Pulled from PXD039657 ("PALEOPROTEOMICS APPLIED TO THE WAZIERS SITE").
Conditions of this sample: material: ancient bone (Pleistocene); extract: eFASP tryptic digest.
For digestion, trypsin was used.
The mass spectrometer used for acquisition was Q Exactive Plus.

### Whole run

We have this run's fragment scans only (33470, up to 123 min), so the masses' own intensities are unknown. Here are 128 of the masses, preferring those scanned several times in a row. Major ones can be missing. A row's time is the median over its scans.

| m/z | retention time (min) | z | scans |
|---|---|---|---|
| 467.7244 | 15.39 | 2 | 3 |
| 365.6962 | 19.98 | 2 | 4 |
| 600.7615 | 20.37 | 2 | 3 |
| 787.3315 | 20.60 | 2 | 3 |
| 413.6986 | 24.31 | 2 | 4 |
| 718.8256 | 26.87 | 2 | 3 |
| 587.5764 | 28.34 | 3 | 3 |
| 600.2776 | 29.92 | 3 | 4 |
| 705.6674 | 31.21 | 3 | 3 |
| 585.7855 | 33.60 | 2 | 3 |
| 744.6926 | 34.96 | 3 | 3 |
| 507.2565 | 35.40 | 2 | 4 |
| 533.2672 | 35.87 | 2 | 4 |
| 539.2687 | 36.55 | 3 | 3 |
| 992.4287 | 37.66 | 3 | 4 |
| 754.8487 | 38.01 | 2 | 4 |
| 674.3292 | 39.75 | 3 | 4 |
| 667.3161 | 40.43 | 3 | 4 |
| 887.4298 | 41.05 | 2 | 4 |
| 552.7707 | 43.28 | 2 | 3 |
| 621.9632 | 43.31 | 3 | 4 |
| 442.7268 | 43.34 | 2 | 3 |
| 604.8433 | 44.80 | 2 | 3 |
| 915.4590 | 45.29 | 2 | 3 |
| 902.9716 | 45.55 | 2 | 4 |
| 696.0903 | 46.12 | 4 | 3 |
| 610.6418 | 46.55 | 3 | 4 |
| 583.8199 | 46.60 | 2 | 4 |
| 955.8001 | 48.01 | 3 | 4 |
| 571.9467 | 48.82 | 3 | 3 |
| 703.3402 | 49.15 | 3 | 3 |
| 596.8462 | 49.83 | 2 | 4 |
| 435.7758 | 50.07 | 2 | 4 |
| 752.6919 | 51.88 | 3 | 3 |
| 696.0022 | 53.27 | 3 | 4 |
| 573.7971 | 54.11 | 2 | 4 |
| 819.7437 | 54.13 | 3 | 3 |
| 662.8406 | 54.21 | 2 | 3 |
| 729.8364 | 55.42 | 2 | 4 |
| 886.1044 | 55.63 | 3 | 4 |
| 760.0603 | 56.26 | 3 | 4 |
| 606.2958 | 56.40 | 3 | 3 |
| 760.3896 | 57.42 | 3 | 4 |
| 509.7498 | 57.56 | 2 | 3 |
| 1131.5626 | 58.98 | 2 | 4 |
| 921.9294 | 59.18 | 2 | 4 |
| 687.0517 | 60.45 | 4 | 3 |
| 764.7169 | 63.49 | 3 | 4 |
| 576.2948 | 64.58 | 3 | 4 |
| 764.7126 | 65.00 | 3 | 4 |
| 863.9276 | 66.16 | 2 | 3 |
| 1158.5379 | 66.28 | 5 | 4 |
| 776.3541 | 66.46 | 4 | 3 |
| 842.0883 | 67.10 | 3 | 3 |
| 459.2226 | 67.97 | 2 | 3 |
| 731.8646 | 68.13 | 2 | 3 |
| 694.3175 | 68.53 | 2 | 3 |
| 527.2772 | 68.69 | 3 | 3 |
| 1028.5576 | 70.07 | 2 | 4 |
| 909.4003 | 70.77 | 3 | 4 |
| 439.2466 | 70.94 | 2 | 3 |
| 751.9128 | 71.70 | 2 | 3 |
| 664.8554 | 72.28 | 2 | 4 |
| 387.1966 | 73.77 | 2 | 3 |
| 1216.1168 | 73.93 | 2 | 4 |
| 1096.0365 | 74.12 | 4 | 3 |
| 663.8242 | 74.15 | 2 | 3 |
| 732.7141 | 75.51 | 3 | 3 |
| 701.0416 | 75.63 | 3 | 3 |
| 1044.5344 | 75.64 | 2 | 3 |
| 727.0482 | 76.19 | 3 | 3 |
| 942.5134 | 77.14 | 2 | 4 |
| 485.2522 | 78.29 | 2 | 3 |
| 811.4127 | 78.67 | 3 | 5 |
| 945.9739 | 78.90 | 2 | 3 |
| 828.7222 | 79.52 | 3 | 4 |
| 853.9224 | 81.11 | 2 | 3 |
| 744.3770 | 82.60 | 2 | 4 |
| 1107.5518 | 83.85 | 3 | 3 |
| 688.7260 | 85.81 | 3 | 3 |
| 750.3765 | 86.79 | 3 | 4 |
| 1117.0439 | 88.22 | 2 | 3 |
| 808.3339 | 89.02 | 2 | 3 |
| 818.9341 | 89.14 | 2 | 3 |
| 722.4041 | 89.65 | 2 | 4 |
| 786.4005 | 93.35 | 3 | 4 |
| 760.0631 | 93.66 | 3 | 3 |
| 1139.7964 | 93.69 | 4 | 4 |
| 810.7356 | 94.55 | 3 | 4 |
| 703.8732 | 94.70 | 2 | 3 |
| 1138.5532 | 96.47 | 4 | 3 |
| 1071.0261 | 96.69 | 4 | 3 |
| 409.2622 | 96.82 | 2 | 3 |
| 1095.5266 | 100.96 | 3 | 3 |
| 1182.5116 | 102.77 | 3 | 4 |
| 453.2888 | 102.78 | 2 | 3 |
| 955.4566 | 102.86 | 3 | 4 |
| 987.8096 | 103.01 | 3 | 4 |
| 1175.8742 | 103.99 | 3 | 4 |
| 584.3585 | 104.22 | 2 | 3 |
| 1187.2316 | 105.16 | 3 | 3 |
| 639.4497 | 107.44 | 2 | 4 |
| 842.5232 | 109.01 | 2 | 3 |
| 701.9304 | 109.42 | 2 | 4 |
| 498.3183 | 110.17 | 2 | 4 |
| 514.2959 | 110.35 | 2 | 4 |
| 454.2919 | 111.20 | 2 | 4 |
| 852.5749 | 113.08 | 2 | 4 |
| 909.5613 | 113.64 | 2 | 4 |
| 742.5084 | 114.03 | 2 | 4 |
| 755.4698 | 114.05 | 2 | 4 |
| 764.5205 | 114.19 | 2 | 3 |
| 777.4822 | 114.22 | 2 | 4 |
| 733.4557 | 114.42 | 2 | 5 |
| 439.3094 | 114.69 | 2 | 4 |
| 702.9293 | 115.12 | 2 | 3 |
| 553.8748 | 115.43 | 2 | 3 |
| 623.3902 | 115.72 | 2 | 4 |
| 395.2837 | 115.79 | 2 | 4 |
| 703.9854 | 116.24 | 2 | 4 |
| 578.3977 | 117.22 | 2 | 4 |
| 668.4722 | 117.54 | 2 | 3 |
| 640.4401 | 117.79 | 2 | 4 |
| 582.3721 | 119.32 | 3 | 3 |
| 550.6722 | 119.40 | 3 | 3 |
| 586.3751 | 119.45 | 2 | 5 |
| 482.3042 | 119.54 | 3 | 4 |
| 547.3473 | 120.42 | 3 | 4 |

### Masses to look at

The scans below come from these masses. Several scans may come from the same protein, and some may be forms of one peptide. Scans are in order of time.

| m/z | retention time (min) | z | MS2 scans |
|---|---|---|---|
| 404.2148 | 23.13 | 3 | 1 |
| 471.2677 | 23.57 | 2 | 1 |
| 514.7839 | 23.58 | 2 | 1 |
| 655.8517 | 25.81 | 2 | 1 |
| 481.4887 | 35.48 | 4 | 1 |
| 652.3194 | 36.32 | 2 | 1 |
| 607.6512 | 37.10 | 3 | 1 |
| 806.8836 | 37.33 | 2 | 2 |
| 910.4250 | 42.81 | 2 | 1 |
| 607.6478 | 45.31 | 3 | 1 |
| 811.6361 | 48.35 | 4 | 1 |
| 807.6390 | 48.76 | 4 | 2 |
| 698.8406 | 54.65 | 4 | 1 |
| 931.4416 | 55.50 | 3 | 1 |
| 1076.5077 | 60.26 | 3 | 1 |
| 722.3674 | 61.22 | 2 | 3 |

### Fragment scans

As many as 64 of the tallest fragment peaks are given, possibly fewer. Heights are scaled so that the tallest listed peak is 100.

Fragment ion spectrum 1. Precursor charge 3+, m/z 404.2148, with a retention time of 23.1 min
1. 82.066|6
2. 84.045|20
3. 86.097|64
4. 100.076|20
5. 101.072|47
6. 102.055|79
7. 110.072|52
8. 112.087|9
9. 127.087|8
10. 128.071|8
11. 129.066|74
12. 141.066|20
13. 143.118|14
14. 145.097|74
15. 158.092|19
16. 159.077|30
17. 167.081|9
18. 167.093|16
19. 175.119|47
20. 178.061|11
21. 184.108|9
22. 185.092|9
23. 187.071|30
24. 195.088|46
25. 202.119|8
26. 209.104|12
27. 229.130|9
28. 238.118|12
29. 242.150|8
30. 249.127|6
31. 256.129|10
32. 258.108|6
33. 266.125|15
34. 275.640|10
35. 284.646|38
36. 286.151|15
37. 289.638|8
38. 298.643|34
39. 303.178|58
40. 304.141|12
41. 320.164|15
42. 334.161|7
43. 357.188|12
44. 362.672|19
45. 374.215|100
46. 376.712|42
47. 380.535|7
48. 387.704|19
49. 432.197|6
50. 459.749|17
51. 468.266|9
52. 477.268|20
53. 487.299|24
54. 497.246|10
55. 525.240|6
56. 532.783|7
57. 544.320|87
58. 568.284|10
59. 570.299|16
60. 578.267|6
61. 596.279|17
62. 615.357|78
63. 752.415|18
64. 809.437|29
Assignment: unidentified

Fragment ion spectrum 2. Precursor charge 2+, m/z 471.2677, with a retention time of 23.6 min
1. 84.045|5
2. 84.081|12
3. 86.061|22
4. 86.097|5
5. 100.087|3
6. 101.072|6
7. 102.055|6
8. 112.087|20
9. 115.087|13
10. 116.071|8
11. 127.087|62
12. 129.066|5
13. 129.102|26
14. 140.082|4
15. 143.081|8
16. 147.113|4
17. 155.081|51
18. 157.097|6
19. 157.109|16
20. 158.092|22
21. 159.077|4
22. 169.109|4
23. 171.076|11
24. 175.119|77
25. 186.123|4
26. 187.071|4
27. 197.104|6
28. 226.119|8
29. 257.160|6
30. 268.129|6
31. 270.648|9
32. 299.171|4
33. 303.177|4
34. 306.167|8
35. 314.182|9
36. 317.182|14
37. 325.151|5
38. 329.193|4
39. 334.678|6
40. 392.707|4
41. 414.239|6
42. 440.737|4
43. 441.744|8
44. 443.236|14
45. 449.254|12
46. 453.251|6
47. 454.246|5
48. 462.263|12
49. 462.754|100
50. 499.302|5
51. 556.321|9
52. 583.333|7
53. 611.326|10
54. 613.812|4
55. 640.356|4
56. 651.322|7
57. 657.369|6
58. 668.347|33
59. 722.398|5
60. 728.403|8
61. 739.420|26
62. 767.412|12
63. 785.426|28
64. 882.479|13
Assignment: RGATGPAGVR (prob. 99%)
Ions assigned:
* 175.12 = y1
* 499.30 = y5
* 556.32 = y6
* 657.37 = y7
* 728.40 = y8
* 785.43 = y9
* 443.24 = b5
* 270.65 = b6++
* 611.33 = b7
* 306.17 = b7++
* 668.35 = b8
* 334.68 = b8++
* 767.41 = b9
* 157.11 = y1-H2O
* 158.09 = y1-NH3
* 257.16 = y2-NH3
* 314.18 = y3-NH3
* 197.10 = b2-NH3
* 651.32 = b8-NH3
* 583.33 = a7
* 640.36 = a8
* 739.42 = a9
* 462.26 = precursor-H2O++
* 462.75 = precursor-NH3++
* 101.07 = internal GA-CO
* 127.09 = internal GP-CO
* 129.07 = internal GA
* 129.10 = internal GV-CO
* 155.08 = internal GP
* 157.10 = internal GV
* 159.08 = internal TG
* 226.12 = internal GPA
* 112.09 = imm. R-NH3

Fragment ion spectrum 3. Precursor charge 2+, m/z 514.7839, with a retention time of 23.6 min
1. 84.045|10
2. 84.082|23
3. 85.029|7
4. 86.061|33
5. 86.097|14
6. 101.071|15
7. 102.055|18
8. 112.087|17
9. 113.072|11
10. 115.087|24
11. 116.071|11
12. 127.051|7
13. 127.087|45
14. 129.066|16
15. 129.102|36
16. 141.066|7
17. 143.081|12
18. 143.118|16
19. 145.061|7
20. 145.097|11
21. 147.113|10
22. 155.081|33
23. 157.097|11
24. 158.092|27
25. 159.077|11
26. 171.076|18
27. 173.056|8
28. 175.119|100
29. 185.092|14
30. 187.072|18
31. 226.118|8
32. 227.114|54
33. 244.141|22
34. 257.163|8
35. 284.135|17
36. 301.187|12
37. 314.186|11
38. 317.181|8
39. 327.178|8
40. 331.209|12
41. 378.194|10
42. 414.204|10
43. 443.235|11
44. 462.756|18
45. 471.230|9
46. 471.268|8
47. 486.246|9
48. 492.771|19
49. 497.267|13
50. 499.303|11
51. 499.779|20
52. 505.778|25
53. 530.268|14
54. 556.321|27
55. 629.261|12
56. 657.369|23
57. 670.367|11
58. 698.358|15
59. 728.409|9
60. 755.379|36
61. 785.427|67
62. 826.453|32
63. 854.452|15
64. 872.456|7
Compared with scan 2, the neutral mass is about 87.03 Da heavier. The peaks in common include that scan's y1, y5, y6, y7, y8 and y9. Moved by the same mass, divided by the ion's charge: scan 2's b5 to 530.27 (b6 here), b7 to 698.36 (b8 here), b8 to 755.38 (b9 here), b8++ to 378.19 (b9++ here), b9 to 854.45 (b10 here).
Assignment: SRGATGPAGVR (prob. 99%)
Ions assigned:
* 175.12 = y1
* 331.21 = y3
* 499.30 = y5
* 556.32 = y6
* 657.37 = y7
* 728.41 = y8
* 785.43 = y9
* 471.27 = y10++
* 244.14 = b2
* 530.27 = b6
* 698.36 = b8
* 755.38 = b9
* 378.19 = b9++
* 854.45 = b10
* 158.09 = y1-NH3
* 257.16 = y2-NH3
* 314.19 = y3-NH3
* 462.76 = y10-NH3++
* 227.11 = b2-NH3
* 284.14 = b3-NH3
* 670.37 = a8
* 826.45 = a10
* 505.78 = precursor-H2O++
* 101.07 = internal GA-CO
* 127.09 = internal GP-CO
* 129.07 = internal GA
* 129.10 = internal GV-CO
* 141.07 = internal TG-H2O
* 155.08 = internal GP
* 157.10 = internal GV
* 159.08 = internal TG
* 226.12 = internal GPA
* 112.09 = imm. R-NH3

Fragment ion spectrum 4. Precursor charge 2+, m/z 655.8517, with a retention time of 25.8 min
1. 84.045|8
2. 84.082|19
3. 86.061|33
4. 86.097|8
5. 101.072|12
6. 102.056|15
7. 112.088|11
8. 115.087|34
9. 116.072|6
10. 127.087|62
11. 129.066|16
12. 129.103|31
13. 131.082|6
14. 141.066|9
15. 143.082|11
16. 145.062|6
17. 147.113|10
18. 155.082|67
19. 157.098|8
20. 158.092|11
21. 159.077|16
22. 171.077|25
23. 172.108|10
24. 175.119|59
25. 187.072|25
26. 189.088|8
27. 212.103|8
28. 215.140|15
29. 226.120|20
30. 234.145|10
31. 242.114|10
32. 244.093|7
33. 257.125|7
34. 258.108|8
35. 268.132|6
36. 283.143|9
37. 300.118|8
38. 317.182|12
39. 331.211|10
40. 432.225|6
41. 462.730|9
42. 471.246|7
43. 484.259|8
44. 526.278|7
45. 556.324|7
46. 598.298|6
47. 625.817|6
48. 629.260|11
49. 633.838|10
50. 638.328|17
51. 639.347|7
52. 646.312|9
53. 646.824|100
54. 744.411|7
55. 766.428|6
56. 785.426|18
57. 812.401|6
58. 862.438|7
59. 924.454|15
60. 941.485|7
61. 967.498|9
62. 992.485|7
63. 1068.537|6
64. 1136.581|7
Compared with scan 3, the neutral mass is about 282.14 Da heavier. Recurring here: scan 3's y1, y3, y6 and y9. Moved by the same mass: scan 3's b2 to 526.28 (b6 here), b6 to 812.40 (b10 here), b10 to 1136.58 (b14 here).
Assignment: GPAGSRGATGPAGVR (prob. 99%)
Ions assigned:
* 175.12 = y1
* 331.21 = y3
* 556.32 = y6
* 785.43 = y9
* 155.08 = b2
* 226.12 = b3
* 283.14 = b4
* 526.28 = b6
* 812.40 = b10
* 1136.58 = b14
* 158.09 = y1-NH3
* 127.09 = a2
* 112.09 = imm. R-NH3

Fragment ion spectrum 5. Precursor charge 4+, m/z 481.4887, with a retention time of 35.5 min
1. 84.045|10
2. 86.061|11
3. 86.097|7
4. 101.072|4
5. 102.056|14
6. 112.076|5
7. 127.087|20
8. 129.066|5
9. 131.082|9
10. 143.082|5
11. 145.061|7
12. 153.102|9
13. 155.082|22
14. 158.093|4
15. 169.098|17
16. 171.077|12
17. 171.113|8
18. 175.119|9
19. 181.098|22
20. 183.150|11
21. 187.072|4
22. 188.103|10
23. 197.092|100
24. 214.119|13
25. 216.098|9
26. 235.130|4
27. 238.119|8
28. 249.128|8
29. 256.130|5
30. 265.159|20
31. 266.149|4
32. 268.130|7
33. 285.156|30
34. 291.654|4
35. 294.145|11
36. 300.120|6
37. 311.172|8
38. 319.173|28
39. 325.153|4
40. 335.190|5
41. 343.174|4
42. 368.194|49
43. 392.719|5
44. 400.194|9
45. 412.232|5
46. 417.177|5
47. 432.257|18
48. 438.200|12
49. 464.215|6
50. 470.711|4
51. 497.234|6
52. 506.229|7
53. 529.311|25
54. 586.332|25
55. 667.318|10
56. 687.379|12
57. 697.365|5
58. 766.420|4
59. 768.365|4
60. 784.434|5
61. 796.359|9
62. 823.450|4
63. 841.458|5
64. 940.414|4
Assignment: GERGPP[Oxidation]GESGAAGPTGPIGSR (prob. 75%)
Ions assigned:
* 175.12 = y1
* 319.17 = y3
* 432.26 = y4
* 529.31 = y5
* 265.16 = y5++
* 586.33 = y6
* 687.38 = y7
* 784.43 = y8
* 392.72 = y8++
* 841.46 = y9
* 187.07 = b2
* 343.17 = b3
* 400.19 = b4
* 249.13 = b5++
* 667.32 = b7
* 796.36 = b8
* 940.41 = b10
* 470.71 = b10++
* 506.23 = b11++
* 158.09 = y1-NH3
* 285.16 = y6-NH3++
* 335.19 = y7-H2O++
* 766.42 = y8-H2O
* 823.45 = y9-H2O
* 325.15 = b7-H2O++
* 768.37 = a8
* 216.10 = internal SGA
* 238.12 = internal GPT-H2O
* 256.13 = internal GPT
* 268.13 = internal GPP[Oxidation]
* 300.12 = internal P[Oxidation]GE
* 84.05 = imm. E-H2O
* 86.10 = imm. L/I
* 102.06 = imm. E

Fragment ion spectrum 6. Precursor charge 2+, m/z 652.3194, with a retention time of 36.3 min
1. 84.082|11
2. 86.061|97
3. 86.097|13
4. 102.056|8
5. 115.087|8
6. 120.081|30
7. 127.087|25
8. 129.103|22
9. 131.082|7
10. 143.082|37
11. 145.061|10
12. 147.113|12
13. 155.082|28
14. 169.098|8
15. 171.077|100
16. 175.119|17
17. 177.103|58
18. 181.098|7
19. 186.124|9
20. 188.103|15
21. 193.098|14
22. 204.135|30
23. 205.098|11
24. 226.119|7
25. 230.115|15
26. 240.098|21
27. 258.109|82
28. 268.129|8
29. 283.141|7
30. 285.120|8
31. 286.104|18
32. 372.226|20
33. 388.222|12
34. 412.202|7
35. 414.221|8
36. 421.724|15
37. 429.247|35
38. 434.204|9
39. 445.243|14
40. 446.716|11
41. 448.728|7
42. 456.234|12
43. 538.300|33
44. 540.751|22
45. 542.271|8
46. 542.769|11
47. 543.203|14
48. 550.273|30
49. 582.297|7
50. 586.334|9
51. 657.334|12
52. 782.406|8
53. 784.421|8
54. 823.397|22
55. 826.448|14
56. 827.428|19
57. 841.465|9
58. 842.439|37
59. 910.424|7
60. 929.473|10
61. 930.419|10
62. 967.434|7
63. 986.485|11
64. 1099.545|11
Assignment: GFP[Oxidation]GSP[Oxidation]GNIGP[Oxidation]AGK (prob. 75%)
Ions assigned:
* 147.11 = y1
* 204.14 = y2
* 388.22 = y4
* 445.24 = y5
* 842.44 = y9
* 421.72 = y9++
* 929.47 = y10
* 986.49 = y11
* 1099.55 = y12
* 550.27 = y12++
* 205.10 = b2
* 129.10 = y1-H2O
* 186.12 = y2-H2O
* 456.23 = y10-H2O++
* 177.10 = a2
* 240.10 = internal P[Oxidation]GS-H2O
* 258.11 = internal P[Oxidation]GS
* 285.12 = internal P[Oxidation]GN
* 84.08 = imm. K-NH3
* 86.10 = imm. L/I
* 120.08 = imm. F

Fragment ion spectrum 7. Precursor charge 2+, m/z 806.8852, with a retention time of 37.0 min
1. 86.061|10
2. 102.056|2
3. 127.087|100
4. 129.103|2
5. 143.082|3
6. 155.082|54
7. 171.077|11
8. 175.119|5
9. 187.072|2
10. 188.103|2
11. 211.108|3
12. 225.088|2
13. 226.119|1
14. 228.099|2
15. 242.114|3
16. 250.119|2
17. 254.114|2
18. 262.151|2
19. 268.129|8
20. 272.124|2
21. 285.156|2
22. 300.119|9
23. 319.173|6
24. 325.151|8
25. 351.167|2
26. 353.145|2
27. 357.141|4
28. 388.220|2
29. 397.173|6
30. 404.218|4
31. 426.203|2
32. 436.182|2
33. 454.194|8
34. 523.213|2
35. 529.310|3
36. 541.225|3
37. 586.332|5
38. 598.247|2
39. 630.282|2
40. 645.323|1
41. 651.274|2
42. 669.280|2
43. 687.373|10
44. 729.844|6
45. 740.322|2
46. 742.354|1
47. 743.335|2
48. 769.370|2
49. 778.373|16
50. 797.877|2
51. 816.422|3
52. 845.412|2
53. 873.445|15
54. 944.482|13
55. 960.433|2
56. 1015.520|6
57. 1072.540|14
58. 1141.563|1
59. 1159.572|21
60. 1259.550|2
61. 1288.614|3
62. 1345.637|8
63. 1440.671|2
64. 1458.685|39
Assignment: unknown

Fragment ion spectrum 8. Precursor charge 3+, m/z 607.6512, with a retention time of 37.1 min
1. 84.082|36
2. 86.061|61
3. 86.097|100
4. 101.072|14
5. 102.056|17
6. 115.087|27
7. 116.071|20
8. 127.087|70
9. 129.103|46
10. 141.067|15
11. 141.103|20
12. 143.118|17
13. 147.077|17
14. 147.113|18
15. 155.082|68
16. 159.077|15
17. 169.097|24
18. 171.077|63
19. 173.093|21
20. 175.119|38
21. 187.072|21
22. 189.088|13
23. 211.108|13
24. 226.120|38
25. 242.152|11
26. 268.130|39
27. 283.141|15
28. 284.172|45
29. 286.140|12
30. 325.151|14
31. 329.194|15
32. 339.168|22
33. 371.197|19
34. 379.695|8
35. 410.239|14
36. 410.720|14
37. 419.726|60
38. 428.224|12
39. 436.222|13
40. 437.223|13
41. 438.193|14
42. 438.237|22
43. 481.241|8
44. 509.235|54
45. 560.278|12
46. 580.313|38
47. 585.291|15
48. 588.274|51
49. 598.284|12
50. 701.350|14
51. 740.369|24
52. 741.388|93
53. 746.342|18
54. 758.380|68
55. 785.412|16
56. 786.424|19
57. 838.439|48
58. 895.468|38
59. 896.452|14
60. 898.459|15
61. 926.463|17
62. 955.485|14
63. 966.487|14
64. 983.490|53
Assignment: RGSTGEIGPAGPP[Oxidation]GP[Oxidation]P[Oxidation]GLR (prob. 35%)
Ions assigned:
* 175.12 = y1
* 741.39 = y7
* 371.20 = y7++
* 838.44 = y8
* 419.73 = y8++
* 895.47 = y9
* 966.49 = y10
* 588.27 = b6
* 701.35 = b7
* 758.38 = b8
* 379.70 = b8++
* 428.22 = b9++
* 926.46 = b10
* 983.49 = b11
* 740.37 = b8-H2O
* 560.28 = a6
* 226.12 = internal GPA
* 268.13 = internal GPP[Oxidation]
* 283.14 = internal GPAG
* 325.15 = internal GPP[Oxidation]G
* 339.17 = internal AGPP[Oxidation]
* 436.22 = internal PAGPP[Oxidation]
* 86.10 = imm. L/I
* 102.06 = imm. E

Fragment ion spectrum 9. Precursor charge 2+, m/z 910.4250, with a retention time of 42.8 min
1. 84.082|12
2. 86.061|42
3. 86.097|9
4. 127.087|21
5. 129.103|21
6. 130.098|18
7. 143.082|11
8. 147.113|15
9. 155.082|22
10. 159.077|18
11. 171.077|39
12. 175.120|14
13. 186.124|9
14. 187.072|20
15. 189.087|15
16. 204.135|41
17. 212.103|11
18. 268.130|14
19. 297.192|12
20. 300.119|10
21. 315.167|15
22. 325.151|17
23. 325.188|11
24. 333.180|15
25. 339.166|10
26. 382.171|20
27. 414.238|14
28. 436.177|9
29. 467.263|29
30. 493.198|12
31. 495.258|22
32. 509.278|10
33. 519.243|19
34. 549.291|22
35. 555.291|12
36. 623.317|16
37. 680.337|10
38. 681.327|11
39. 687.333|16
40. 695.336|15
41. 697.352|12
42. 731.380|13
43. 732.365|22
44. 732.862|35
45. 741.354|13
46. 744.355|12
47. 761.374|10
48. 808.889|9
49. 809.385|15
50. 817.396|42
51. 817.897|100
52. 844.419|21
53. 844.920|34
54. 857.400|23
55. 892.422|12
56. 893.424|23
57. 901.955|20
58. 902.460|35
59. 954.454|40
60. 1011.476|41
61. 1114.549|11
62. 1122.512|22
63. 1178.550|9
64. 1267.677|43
Assignment: not identified

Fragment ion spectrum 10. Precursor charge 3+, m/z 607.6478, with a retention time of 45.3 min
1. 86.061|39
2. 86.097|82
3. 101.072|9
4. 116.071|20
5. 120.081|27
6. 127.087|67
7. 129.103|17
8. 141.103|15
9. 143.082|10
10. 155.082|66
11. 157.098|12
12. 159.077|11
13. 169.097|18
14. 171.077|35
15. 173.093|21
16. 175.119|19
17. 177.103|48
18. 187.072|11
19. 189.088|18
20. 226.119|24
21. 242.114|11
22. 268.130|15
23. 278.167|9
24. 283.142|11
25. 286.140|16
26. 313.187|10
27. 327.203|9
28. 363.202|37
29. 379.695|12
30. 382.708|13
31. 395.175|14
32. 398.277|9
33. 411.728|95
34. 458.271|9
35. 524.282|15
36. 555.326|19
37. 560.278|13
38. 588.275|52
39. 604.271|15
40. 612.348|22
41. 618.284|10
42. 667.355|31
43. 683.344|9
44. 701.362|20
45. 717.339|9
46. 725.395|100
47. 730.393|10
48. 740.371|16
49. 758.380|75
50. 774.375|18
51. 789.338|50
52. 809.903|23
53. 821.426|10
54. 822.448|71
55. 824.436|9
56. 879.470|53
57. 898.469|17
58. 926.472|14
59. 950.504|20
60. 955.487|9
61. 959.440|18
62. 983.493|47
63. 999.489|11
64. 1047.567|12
Assignment: RGSTGEIGP[Oxidation]AGPP[Oxidation]GPP[Oxidation]GLR (prob. 70%)
Ions assigned:
* 175.12 = y1
* 458.27 = y4
* 555.33 = y5
* 278.17 = y5++
* 612.35 = y6
* 725.40 = y7
* 363.20 = y7++
* 822.45 = y8
* 411.73 = y8++
* 879.47 = y9
* 950.50 = y10
* 588.28 = b6
* 701.36 = b7
* 758.38 = b8
* 379.70 = b8++
* 999.49 = b11
* 683.34 = b7-H2O
* 740.37 = b8-H2O
* 560.28 = a6
* 127.09 = internal GP-CO
* 143.08 = internal GP[Oxidation]-CO
* 155.08 = internal GP
* 159.08 = internal TG
* 171.08 = internal GP[Oxidation]
* 187.07 = internal GE
* 189.09 = internal ST
* 226.12 = internal AGP
* 242.11 = internal GP[Oxidation]A
* 268.13 = internal GPP[Oxidation]
* 86.10 = imm. L/I

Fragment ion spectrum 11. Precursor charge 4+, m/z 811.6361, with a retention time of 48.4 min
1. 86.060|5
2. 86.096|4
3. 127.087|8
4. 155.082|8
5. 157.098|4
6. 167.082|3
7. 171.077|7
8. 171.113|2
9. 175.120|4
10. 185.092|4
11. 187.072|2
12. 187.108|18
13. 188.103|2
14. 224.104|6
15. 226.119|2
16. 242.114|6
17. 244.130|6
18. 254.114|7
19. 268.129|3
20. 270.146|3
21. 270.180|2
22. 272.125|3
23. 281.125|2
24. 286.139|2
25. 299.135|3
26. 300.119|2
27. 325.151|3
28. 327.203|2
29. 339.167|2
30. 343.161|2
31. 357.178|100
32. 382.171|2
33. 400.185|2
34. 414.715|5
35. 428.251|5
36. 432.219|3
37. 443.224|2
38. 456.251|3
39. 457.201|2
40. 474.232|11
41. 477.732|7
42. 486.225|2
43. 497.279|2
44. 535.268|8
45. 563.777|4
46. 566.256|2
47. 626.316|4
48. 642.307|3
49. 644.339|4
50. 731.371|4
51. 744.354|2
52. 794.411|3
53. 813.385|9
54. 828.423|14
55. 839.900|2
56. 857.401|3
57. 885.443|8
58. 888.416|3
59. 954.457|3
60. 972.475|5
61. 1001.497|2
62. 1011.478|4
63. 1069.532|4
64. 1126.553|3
Assignment: GPSGPP[Oxidation]GP[Oxidation]DGNKGEP[Oxidation]GVVGAP[Oxidation]GTAGPSGPSGLP[Oxidation]GER (prob. 30%)
Ions assigned:
* 175.12 = y1
* 474.23 = y4
* 644.34 = y6
* 731.37 = y7
* 828.42 = y8
* 414.72 = y8++
* 885.44 = y9
* 443.22 = y9++
* 972.48 = y10
* 1069.53 = y11
* 535.27 = y11++
* 1126.55 = y12
* 563.78 = y12++
* 155.08 = b2
* 242.11 = b3
* 299.14 = b4
* 566.26 = b7
* 888.42 = b20++
* 457.20 = y4-NH3
* 954.46 = y10-H2O
* 477.73 = y10-H2O++
* 839.90 = y19-NH3++
* 224.10 = b3-H2O
* 281.13 = b4-H2O
* 127.09 = a2
* 157.10 = internal GV
* 167.08 = internal PS-H2O
* 171.08 = internal P[Oxidation]G
* 171.11 = internal GL
* 185.09 = internal PS
* 187.07 = internal GE
* 226.12 = internal AGP
* 254.11 = internal P[Oxidation]GT-H2O
* 268.13 = internal GPP[Oxidation]
* 270.15 = internal P[Oxidation]GV
* 272.13 = internal P[Oxidation]GT
* 300.12 = internal GEP[Oxidation]
* 325.15 = internal GPP[Oxidation]G
* 327.20 = internal VVGA
* 339.17 = internal PSGP
* 343.16 = internal AP[Oxidation]GT
* 400.19 = internal P[Oxidation]GTAG
* 86.10 = imm. L/I

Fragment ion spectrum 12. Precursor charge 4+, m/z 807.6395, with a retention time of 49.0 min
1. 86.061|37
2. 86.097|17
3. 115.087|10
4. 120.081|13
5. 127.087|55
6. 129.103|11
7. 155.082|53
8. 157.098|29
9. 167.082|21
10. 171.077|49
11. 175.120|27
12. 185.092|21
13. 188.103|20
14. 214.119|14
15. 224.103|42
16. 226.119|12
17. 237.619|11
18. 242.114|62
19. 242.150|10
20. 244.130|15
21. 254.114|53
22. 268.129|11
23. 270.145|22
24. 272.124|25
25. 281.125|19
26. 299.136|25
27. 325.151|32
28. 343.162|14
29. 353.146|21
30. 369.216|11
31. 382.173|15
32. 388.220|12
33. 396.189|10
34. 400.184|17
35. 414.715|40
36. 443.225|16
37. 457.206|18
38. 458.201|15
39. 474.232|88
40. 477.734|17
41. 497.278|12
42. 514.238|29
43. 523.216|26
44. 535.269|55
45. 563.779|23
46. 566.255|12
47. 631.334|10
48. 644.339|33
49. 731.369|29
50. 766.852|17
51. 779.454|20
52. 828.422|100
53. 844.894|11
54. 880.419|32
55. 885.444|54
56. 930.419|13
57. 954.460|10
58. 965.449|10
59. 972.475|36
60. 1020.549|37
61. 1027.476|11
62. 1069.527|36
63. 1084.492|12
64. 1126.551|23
Assignment: GPSGPP[Oxidation]GPDGNKGEP[Oxidation]GVVGAP[Oxidation]GTAGPSGPSGLP[Oxidation]GER (prob. 60%)
Ions assigned:
* 175.12 = y1
* 474.23 = y4
* 237.62 = y4++
* 644.34 = y6
* 731.37 = y7
* 828.42 = y8
* 414.72 = y8++
* 885.44 = y9
* 443.23 = y9++
* 972.48 = y10
* 1069.53 = y11
* 535.27 = y11++
* 1126.55 = y12
* 563.78 = y12++
* 155.08 = b2
* 242.11 = b3
* 299.14 = b4
* 396.19 = b5
* 566.26 = b7
* 766.85 = b17++
* 844.89 = b19++
* 880.42 = b20++
* 965.45 = b22++
* 457.21 = y4-NH3
* 954.46 = y10-H2O
* 477.73 = y10-H2O++
* 224.10 = b3-H2O
* 281.13 = b4-H2O
* 127.09 = a2
* 214.12 = a3
* 129.10 = internal GV-CO
* 157.10 = internal GV
* 167.08 = internal PS-H2O
* 171.08 = internal P[Oxidation]G
* 185.09 = internal PS
* 226.12 = internal AGP
* 254.11 = internal P[Oxidation]GT-H2O
* 268.13 = internal GPP[Oxidation]
* 270.15 = internal P[Oxidation]GV
* 272.12 = internal P[Oxidation]GT
* 325.15 = internal GPP[Oxidation]G
* 343.16 = internal AP[Oxidation]GT
* 369.22 = internal P[Oxidation]GVV
* 400.18 = internal P[Oxidation]GTAG
* 86.10 = imm. L/I

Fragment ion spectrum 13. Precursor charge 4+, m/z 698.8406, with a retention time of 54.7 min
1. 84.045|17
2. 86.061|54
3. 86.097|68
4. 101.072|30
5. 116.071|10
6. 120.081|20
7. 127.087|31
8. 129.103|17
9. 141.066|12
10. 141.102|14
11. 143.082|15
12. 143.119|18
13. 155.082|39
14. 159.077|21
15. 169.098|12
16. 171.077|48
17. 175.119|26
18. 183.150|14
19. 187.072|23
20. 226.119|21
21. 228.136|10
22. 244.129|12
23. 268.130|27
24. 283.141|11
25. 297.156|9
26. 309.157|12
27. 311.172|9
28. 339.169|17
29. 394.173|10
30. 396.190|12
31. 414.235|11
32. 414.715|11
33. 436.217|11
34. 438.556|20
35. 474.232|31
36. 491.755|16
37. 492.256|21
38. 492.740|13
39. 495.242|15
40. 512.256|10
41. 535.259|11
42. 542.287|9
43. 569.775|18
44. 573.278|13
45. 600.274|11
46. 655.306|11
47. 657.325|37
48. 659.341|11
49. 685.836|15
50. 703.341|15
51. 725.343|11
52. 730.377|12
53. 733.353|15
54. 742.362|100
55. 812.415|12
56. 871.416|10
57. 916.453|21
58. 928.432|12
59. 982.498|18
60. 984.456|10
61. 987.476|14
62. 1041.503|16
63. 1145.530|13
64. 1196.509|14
Assignment: GEQGPAGPP[Oxidation]GFQGLP[Oxidation]GPAGTAGEAGKP[Oxidation]GER (prob. 35%)
Ions assigned:
* 175.12 = y1
* 474.23 = y4
* 659.34 = y6
* 730.38 = y7
* 244.13 = y7+++
* 916.45 = y9
* 987.48 = y10
* 573.28 = y12++
* 657.33 = y14++
* 438.56 = y14+++
* 685.84 = y15++
* 742.36 = y16++
* 495.24 = y16+++
* 187.07 = b2
* 733.35 = y16-H2O++
* 1041.50 = y22-NH3++
* 159.08 = a2
* 226.12 = internal GPA
* 268.13 = internal GPP[Oxidation]
* 283.14 = internal QGP
* 339.17 = internal AGPP[Oxidation]
* 396.19 = internal P[Oxidation]GPAG
* 436.22 = internal PAGPP[Oxidation]
* 600.27 = internal PP[Oxidation]GFQG
* 84.05 = imm. E-H2O
* 86.10 = imm. L/I
* 101.07 = imm. Q
* 120.08 = imm. F

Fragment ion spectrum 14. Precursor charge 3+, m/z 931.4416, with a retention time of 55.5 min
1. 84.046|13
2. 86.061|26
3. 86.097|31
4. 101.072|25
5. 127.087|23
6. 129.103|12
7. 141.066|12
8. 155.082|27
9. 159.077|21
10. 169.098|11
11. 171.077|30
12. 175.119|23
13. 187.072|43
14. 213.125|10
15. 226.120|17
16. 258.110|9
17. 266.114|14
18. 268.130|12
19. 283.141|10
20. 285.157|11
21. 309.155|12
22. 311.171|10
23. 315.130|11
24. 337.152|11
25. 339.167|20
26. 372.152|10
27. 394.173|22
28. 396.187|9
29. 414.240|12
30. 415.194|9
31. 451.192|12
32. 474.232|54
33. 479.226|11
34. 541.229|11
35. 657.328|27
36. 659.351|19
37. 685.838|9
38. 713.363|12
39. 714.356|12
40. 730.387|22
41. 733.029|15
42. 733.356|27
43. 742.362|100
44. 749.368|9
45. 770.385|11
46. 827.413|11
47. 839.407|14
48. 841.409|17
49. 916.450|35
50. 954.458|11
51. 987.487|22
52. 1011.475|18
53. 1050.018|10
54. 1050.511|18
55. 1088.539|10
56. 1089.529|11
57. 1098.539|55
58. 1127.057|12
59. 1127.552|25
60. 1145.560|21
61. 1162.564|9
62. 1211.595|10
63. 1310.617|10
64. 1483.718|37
Assignment: GEQGPAGPP[Oxidation]GFQGLP[Oxidation]GPAGTAGEAGKP[Oxidation]GER (prob. 35%)
Ions assigned:
* 175.12 = y1
* 474.23 = y4
* 659.35 = y6
* 730.39 = y7
* 916.45 = y9
* 987.49 = y10
* 1088.54 = y11
* 1145.56 = y12
* 657.33 = y14++
* 685.84 = y15++
* 1483.72 = y16
* 742.36 = y16++
* 827.41 = y18++
* 1050.02 = y22++
* 1098.54 = y23++
* 1127.06 = y24++
* 1162.56 = y25++
* 187.07 = b2
* 315.13 = b3
* 372.15 = b4
* 713.36 = y7-NH3
* 1127.55 = y12-H2O
* 733.36 = y16-H2O++
* 1089.53 = y23-H2O++
* 451.19 = b5-H2O
* 159.08 = a2
* 127.09 = internal GP-CO
* 155.08 = internal GP
* 169.10 = internal PA
* 171.08 = internal P[Oxidation]G
* 226.12 = internal GPA
* 258.11 = internal EQ
* 268.13 = internal GPP[Oxidation]
* 283.14 = internal QGP
* 339.17 = internal AGPP[Oxidation]
* 396.19 = internal P[Oxidation]GPAG
* 84.05 = imm. E-H2O
* 86.10 = imm. L/I
* 101.07 = imm. Q
* 1050.51 = y22++ 13C

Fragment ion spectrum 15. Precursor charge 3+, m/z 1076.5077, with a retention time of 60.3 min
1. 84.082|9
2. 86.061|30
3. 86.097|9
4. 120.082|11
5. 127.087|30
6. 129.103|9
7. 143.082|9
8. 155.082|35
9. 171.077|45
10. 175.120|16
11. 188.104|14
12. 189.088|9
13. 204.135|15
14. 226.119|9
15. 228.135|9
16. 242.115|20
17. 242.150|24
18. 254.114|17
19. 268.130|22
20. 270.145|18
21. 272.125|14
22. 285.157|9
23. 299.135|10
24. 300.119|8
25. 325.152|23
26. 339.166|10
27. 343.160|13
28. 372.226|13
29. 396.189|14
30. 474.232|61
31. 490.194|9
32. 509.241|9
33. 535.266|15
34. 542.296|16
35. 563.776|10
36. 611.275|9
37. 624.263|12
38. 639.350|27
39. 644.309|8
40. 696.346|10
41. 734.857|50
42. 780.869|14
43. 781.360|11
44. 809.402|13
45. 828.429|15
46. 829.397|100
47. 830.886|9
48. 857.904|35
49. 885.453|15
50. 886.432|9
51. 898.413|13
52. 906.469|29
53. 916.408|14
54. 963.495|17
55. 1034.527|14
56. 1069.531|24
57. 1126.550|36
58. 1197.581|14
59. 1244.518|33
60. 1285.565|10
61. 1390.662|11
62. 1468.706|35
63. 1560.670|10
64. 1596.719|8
Assignment: GPSGPP[Oxidation]GPDGNKGEP[Oxidation]GVVGAP[Oxidation]GTAGPSGPSGLP[Oxidation]GER (prob. 35%)
Ions assigned:
* 175.12 = y1
* 474.23 = y4
* 828.43 = y8
* 885.45 = y9
* 1069.53 = y11
* 535.27 = y11++
* 1126.55 = y12
* 563.78 = y12++
* 1197.58 = y13
* 1468.71 = y16
* 734.86 = y16++
* 155.08 = b2
* 242.12 = b3
* 299.14 = b4
* 396.19 = b5
* 509.24 = b6
* 285.16 = y5-H2O++
* 127.09 = a2
* 226.12 = internal AGP
* 228.14 = internal VGA
* 254.11 = internal P[Oxidation]GT-H2O
* 268.13 = internal GPP[Oxidation]
* 270.15 = internal P[Oxidation]GV
* 272.13 = internal P[Oxidation]GT
* 300.12 = internal GEP[Oxidation]
* 325.15 = internal GPP[Oxidation]G
* 339.17 = internal PSGP
* 343.16 = internal AP[Oxidation]GT
* 84.08 = imm. K-NH3
* 86.10 = imm. L/I

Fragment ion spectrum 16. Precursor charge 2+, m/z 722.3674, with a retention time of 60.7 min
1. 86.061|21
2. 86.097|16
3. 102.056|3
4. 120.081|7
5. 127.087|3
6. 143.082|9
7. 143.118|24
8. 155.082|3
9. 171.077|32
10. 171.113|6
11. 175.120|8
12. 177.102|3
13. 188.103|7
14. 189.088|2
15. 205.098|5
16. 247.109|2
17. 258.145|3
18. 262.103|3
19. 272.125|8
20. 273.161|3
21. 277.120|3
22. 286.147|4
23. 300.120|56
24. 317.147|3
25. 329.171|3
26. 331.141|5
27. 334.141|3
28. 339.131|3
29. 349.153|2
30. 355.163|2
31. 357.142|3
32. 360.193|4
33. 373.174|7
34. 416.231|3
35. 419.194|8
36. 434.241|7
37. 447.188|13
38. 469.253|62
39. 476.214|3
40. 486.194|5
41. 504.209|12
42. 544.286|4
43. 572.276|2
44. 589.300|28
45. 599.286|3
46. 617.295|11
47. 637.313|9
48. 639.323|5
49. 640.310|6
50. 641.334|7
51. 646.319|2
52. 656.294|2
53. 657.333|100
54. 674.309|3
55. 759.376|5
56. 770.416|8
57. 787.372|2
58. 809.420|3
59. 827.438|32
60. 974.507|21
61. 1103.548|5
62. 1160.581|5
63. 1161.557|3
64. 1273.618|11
Assignment: GIP[Oxidation]GEFGLP[Oxidation]GP[Oxidation]AGAR (prob. 35%); GLP[Oxidation]GEFGLP[Oxidation]GP[Oxidation]AGAR (prob. 35%)
Ions assigned under the best match:
* 175.12 = y1
* 544.29 = y6
* 657.33 = y7
* 329.17 = y7++
* 770.42 = y8
* 827.44 = y9
* 974.51 = y10
* 1103.55 = y11
* 1160.58 = y12
* 1273.62 = y13
* 637.31 = y13++
* 171.11 = b2
* 617.30 = b6
* 674.31 = b7
* 640.31 = y7-NH3
* 572.28 = y12-NH3++
* 599.29 = b6-H2O
* 143.12 = a2
* 589.30 = a6
* 646.32 = a7
* 143.08 = internal P[Oxidation]G-CO
* 171.08 = internal P[Oxidation]G
* 177.10 = internal FG-CO
* 205.10 = internal FG
* 277.12 = internal EF
* 300.12 = internal P[Oxidation]GE
* 334.14 = internal GEF
* 355.16 = internal P[Oxidation]GP[Oxidation]A
* 447.19 = internal P[Oxidation]GEF
* 504.21 = internal P[Oxidation]GEFG
* 86.10 = imm. L/I
* 102.06 = imm. E
* 120.08 = imm. F

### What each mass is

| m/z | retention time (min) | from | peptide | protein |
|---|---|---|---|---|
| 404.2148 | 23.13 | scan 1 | unlabelled | - |
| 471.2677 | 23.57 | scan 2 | RGATGPAGVR | COL1A2 |
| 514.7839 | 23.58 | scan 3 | SRGATGPAGVR | COL1A2 |
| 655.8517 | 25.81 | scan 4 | GPAGSRGATGPAGVR | COL1A2 |
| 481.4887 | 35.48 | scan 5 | GERGPP[Oxidation]GESGAAGPTGPIGSR (uncertain) | COL1A2, if the peptide is right |
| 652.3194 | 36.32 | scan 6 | GFP[Oxidation]GSP[Oxidation]GNIGP[Oxidation]AGK (uncertain) | COL1A2, if the peptide is right |
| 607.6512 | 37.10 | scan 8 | RGSTGEIGPAGPP[Oxidation]GP[Oxidation]P[Oxidation]GLR (only a guess) | COL1A2, if the peptide is right |
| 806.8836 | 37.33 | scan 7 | unlabelled | - |
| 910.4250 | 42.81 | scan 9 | unlabelled | - |
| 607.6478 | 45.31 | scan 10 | RGSTGEIGP[Oxidation]AGPP[Oxidation]GPP[Oxidation]GLR (uncertain) | COL1A2, if the peptide is right |
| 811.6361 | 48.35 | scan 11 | GPSGPP[Oxidation]GP[Oxidation]DGNKGEP[Oxidation]GVVGAP[Oxidation]GTAGPSGPSGLP[Oxidation]GER (only a guess) | COL1A2, if the peptide is right |
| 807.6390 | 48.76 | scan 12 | GPSGPP[Oxidation]GPDGNKGEP[Oxidation]GVVGAP[Oxidation]GTAGPSGPSGLP[Oxidation]GER (uncertain) | COL1A2, if the peptide is right |
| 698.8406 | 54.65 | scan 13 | GEQGPAGPP[Oxidation]GFQGLP[Oxidation]GPAGTAGEAGKP[Oxidation]GER (only a guess) | COL1A2, if the peptide is right |
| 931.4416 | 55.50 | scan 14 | GEQGPAGPP[Oxidation]GFQGLP[Oxidation]GPAGTAGEAGKP[Oxidation]GER (only a guess) | COL1A2, if the peptide is right |
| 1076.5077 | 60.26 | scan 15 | GPSGPP[Oxidation]GPDGNKGEP[Oxidation]GVVGAP[Oxidation]GTAGPSGPSGLP[Oxidation]GER (only a guess) | COL1A2, if the peptide is right |
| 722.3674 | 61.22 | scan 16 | GIP[Oxidation]GEFGLP[Oxidation]GP[Oxidation]AGAR (only a guess) | COL1A2, if the peptide is right |

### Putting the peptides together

- Scans 2, 3 and 4: 3 peptides of Collagen alpha-2(I) chain (COL1A2, P02465, Bos taurus). These scans cover residues 416-430 of its 1364 residues. Scans 5, 6, 8, 10, 11, 12, 13, 14, 15 and 16 may belong here too.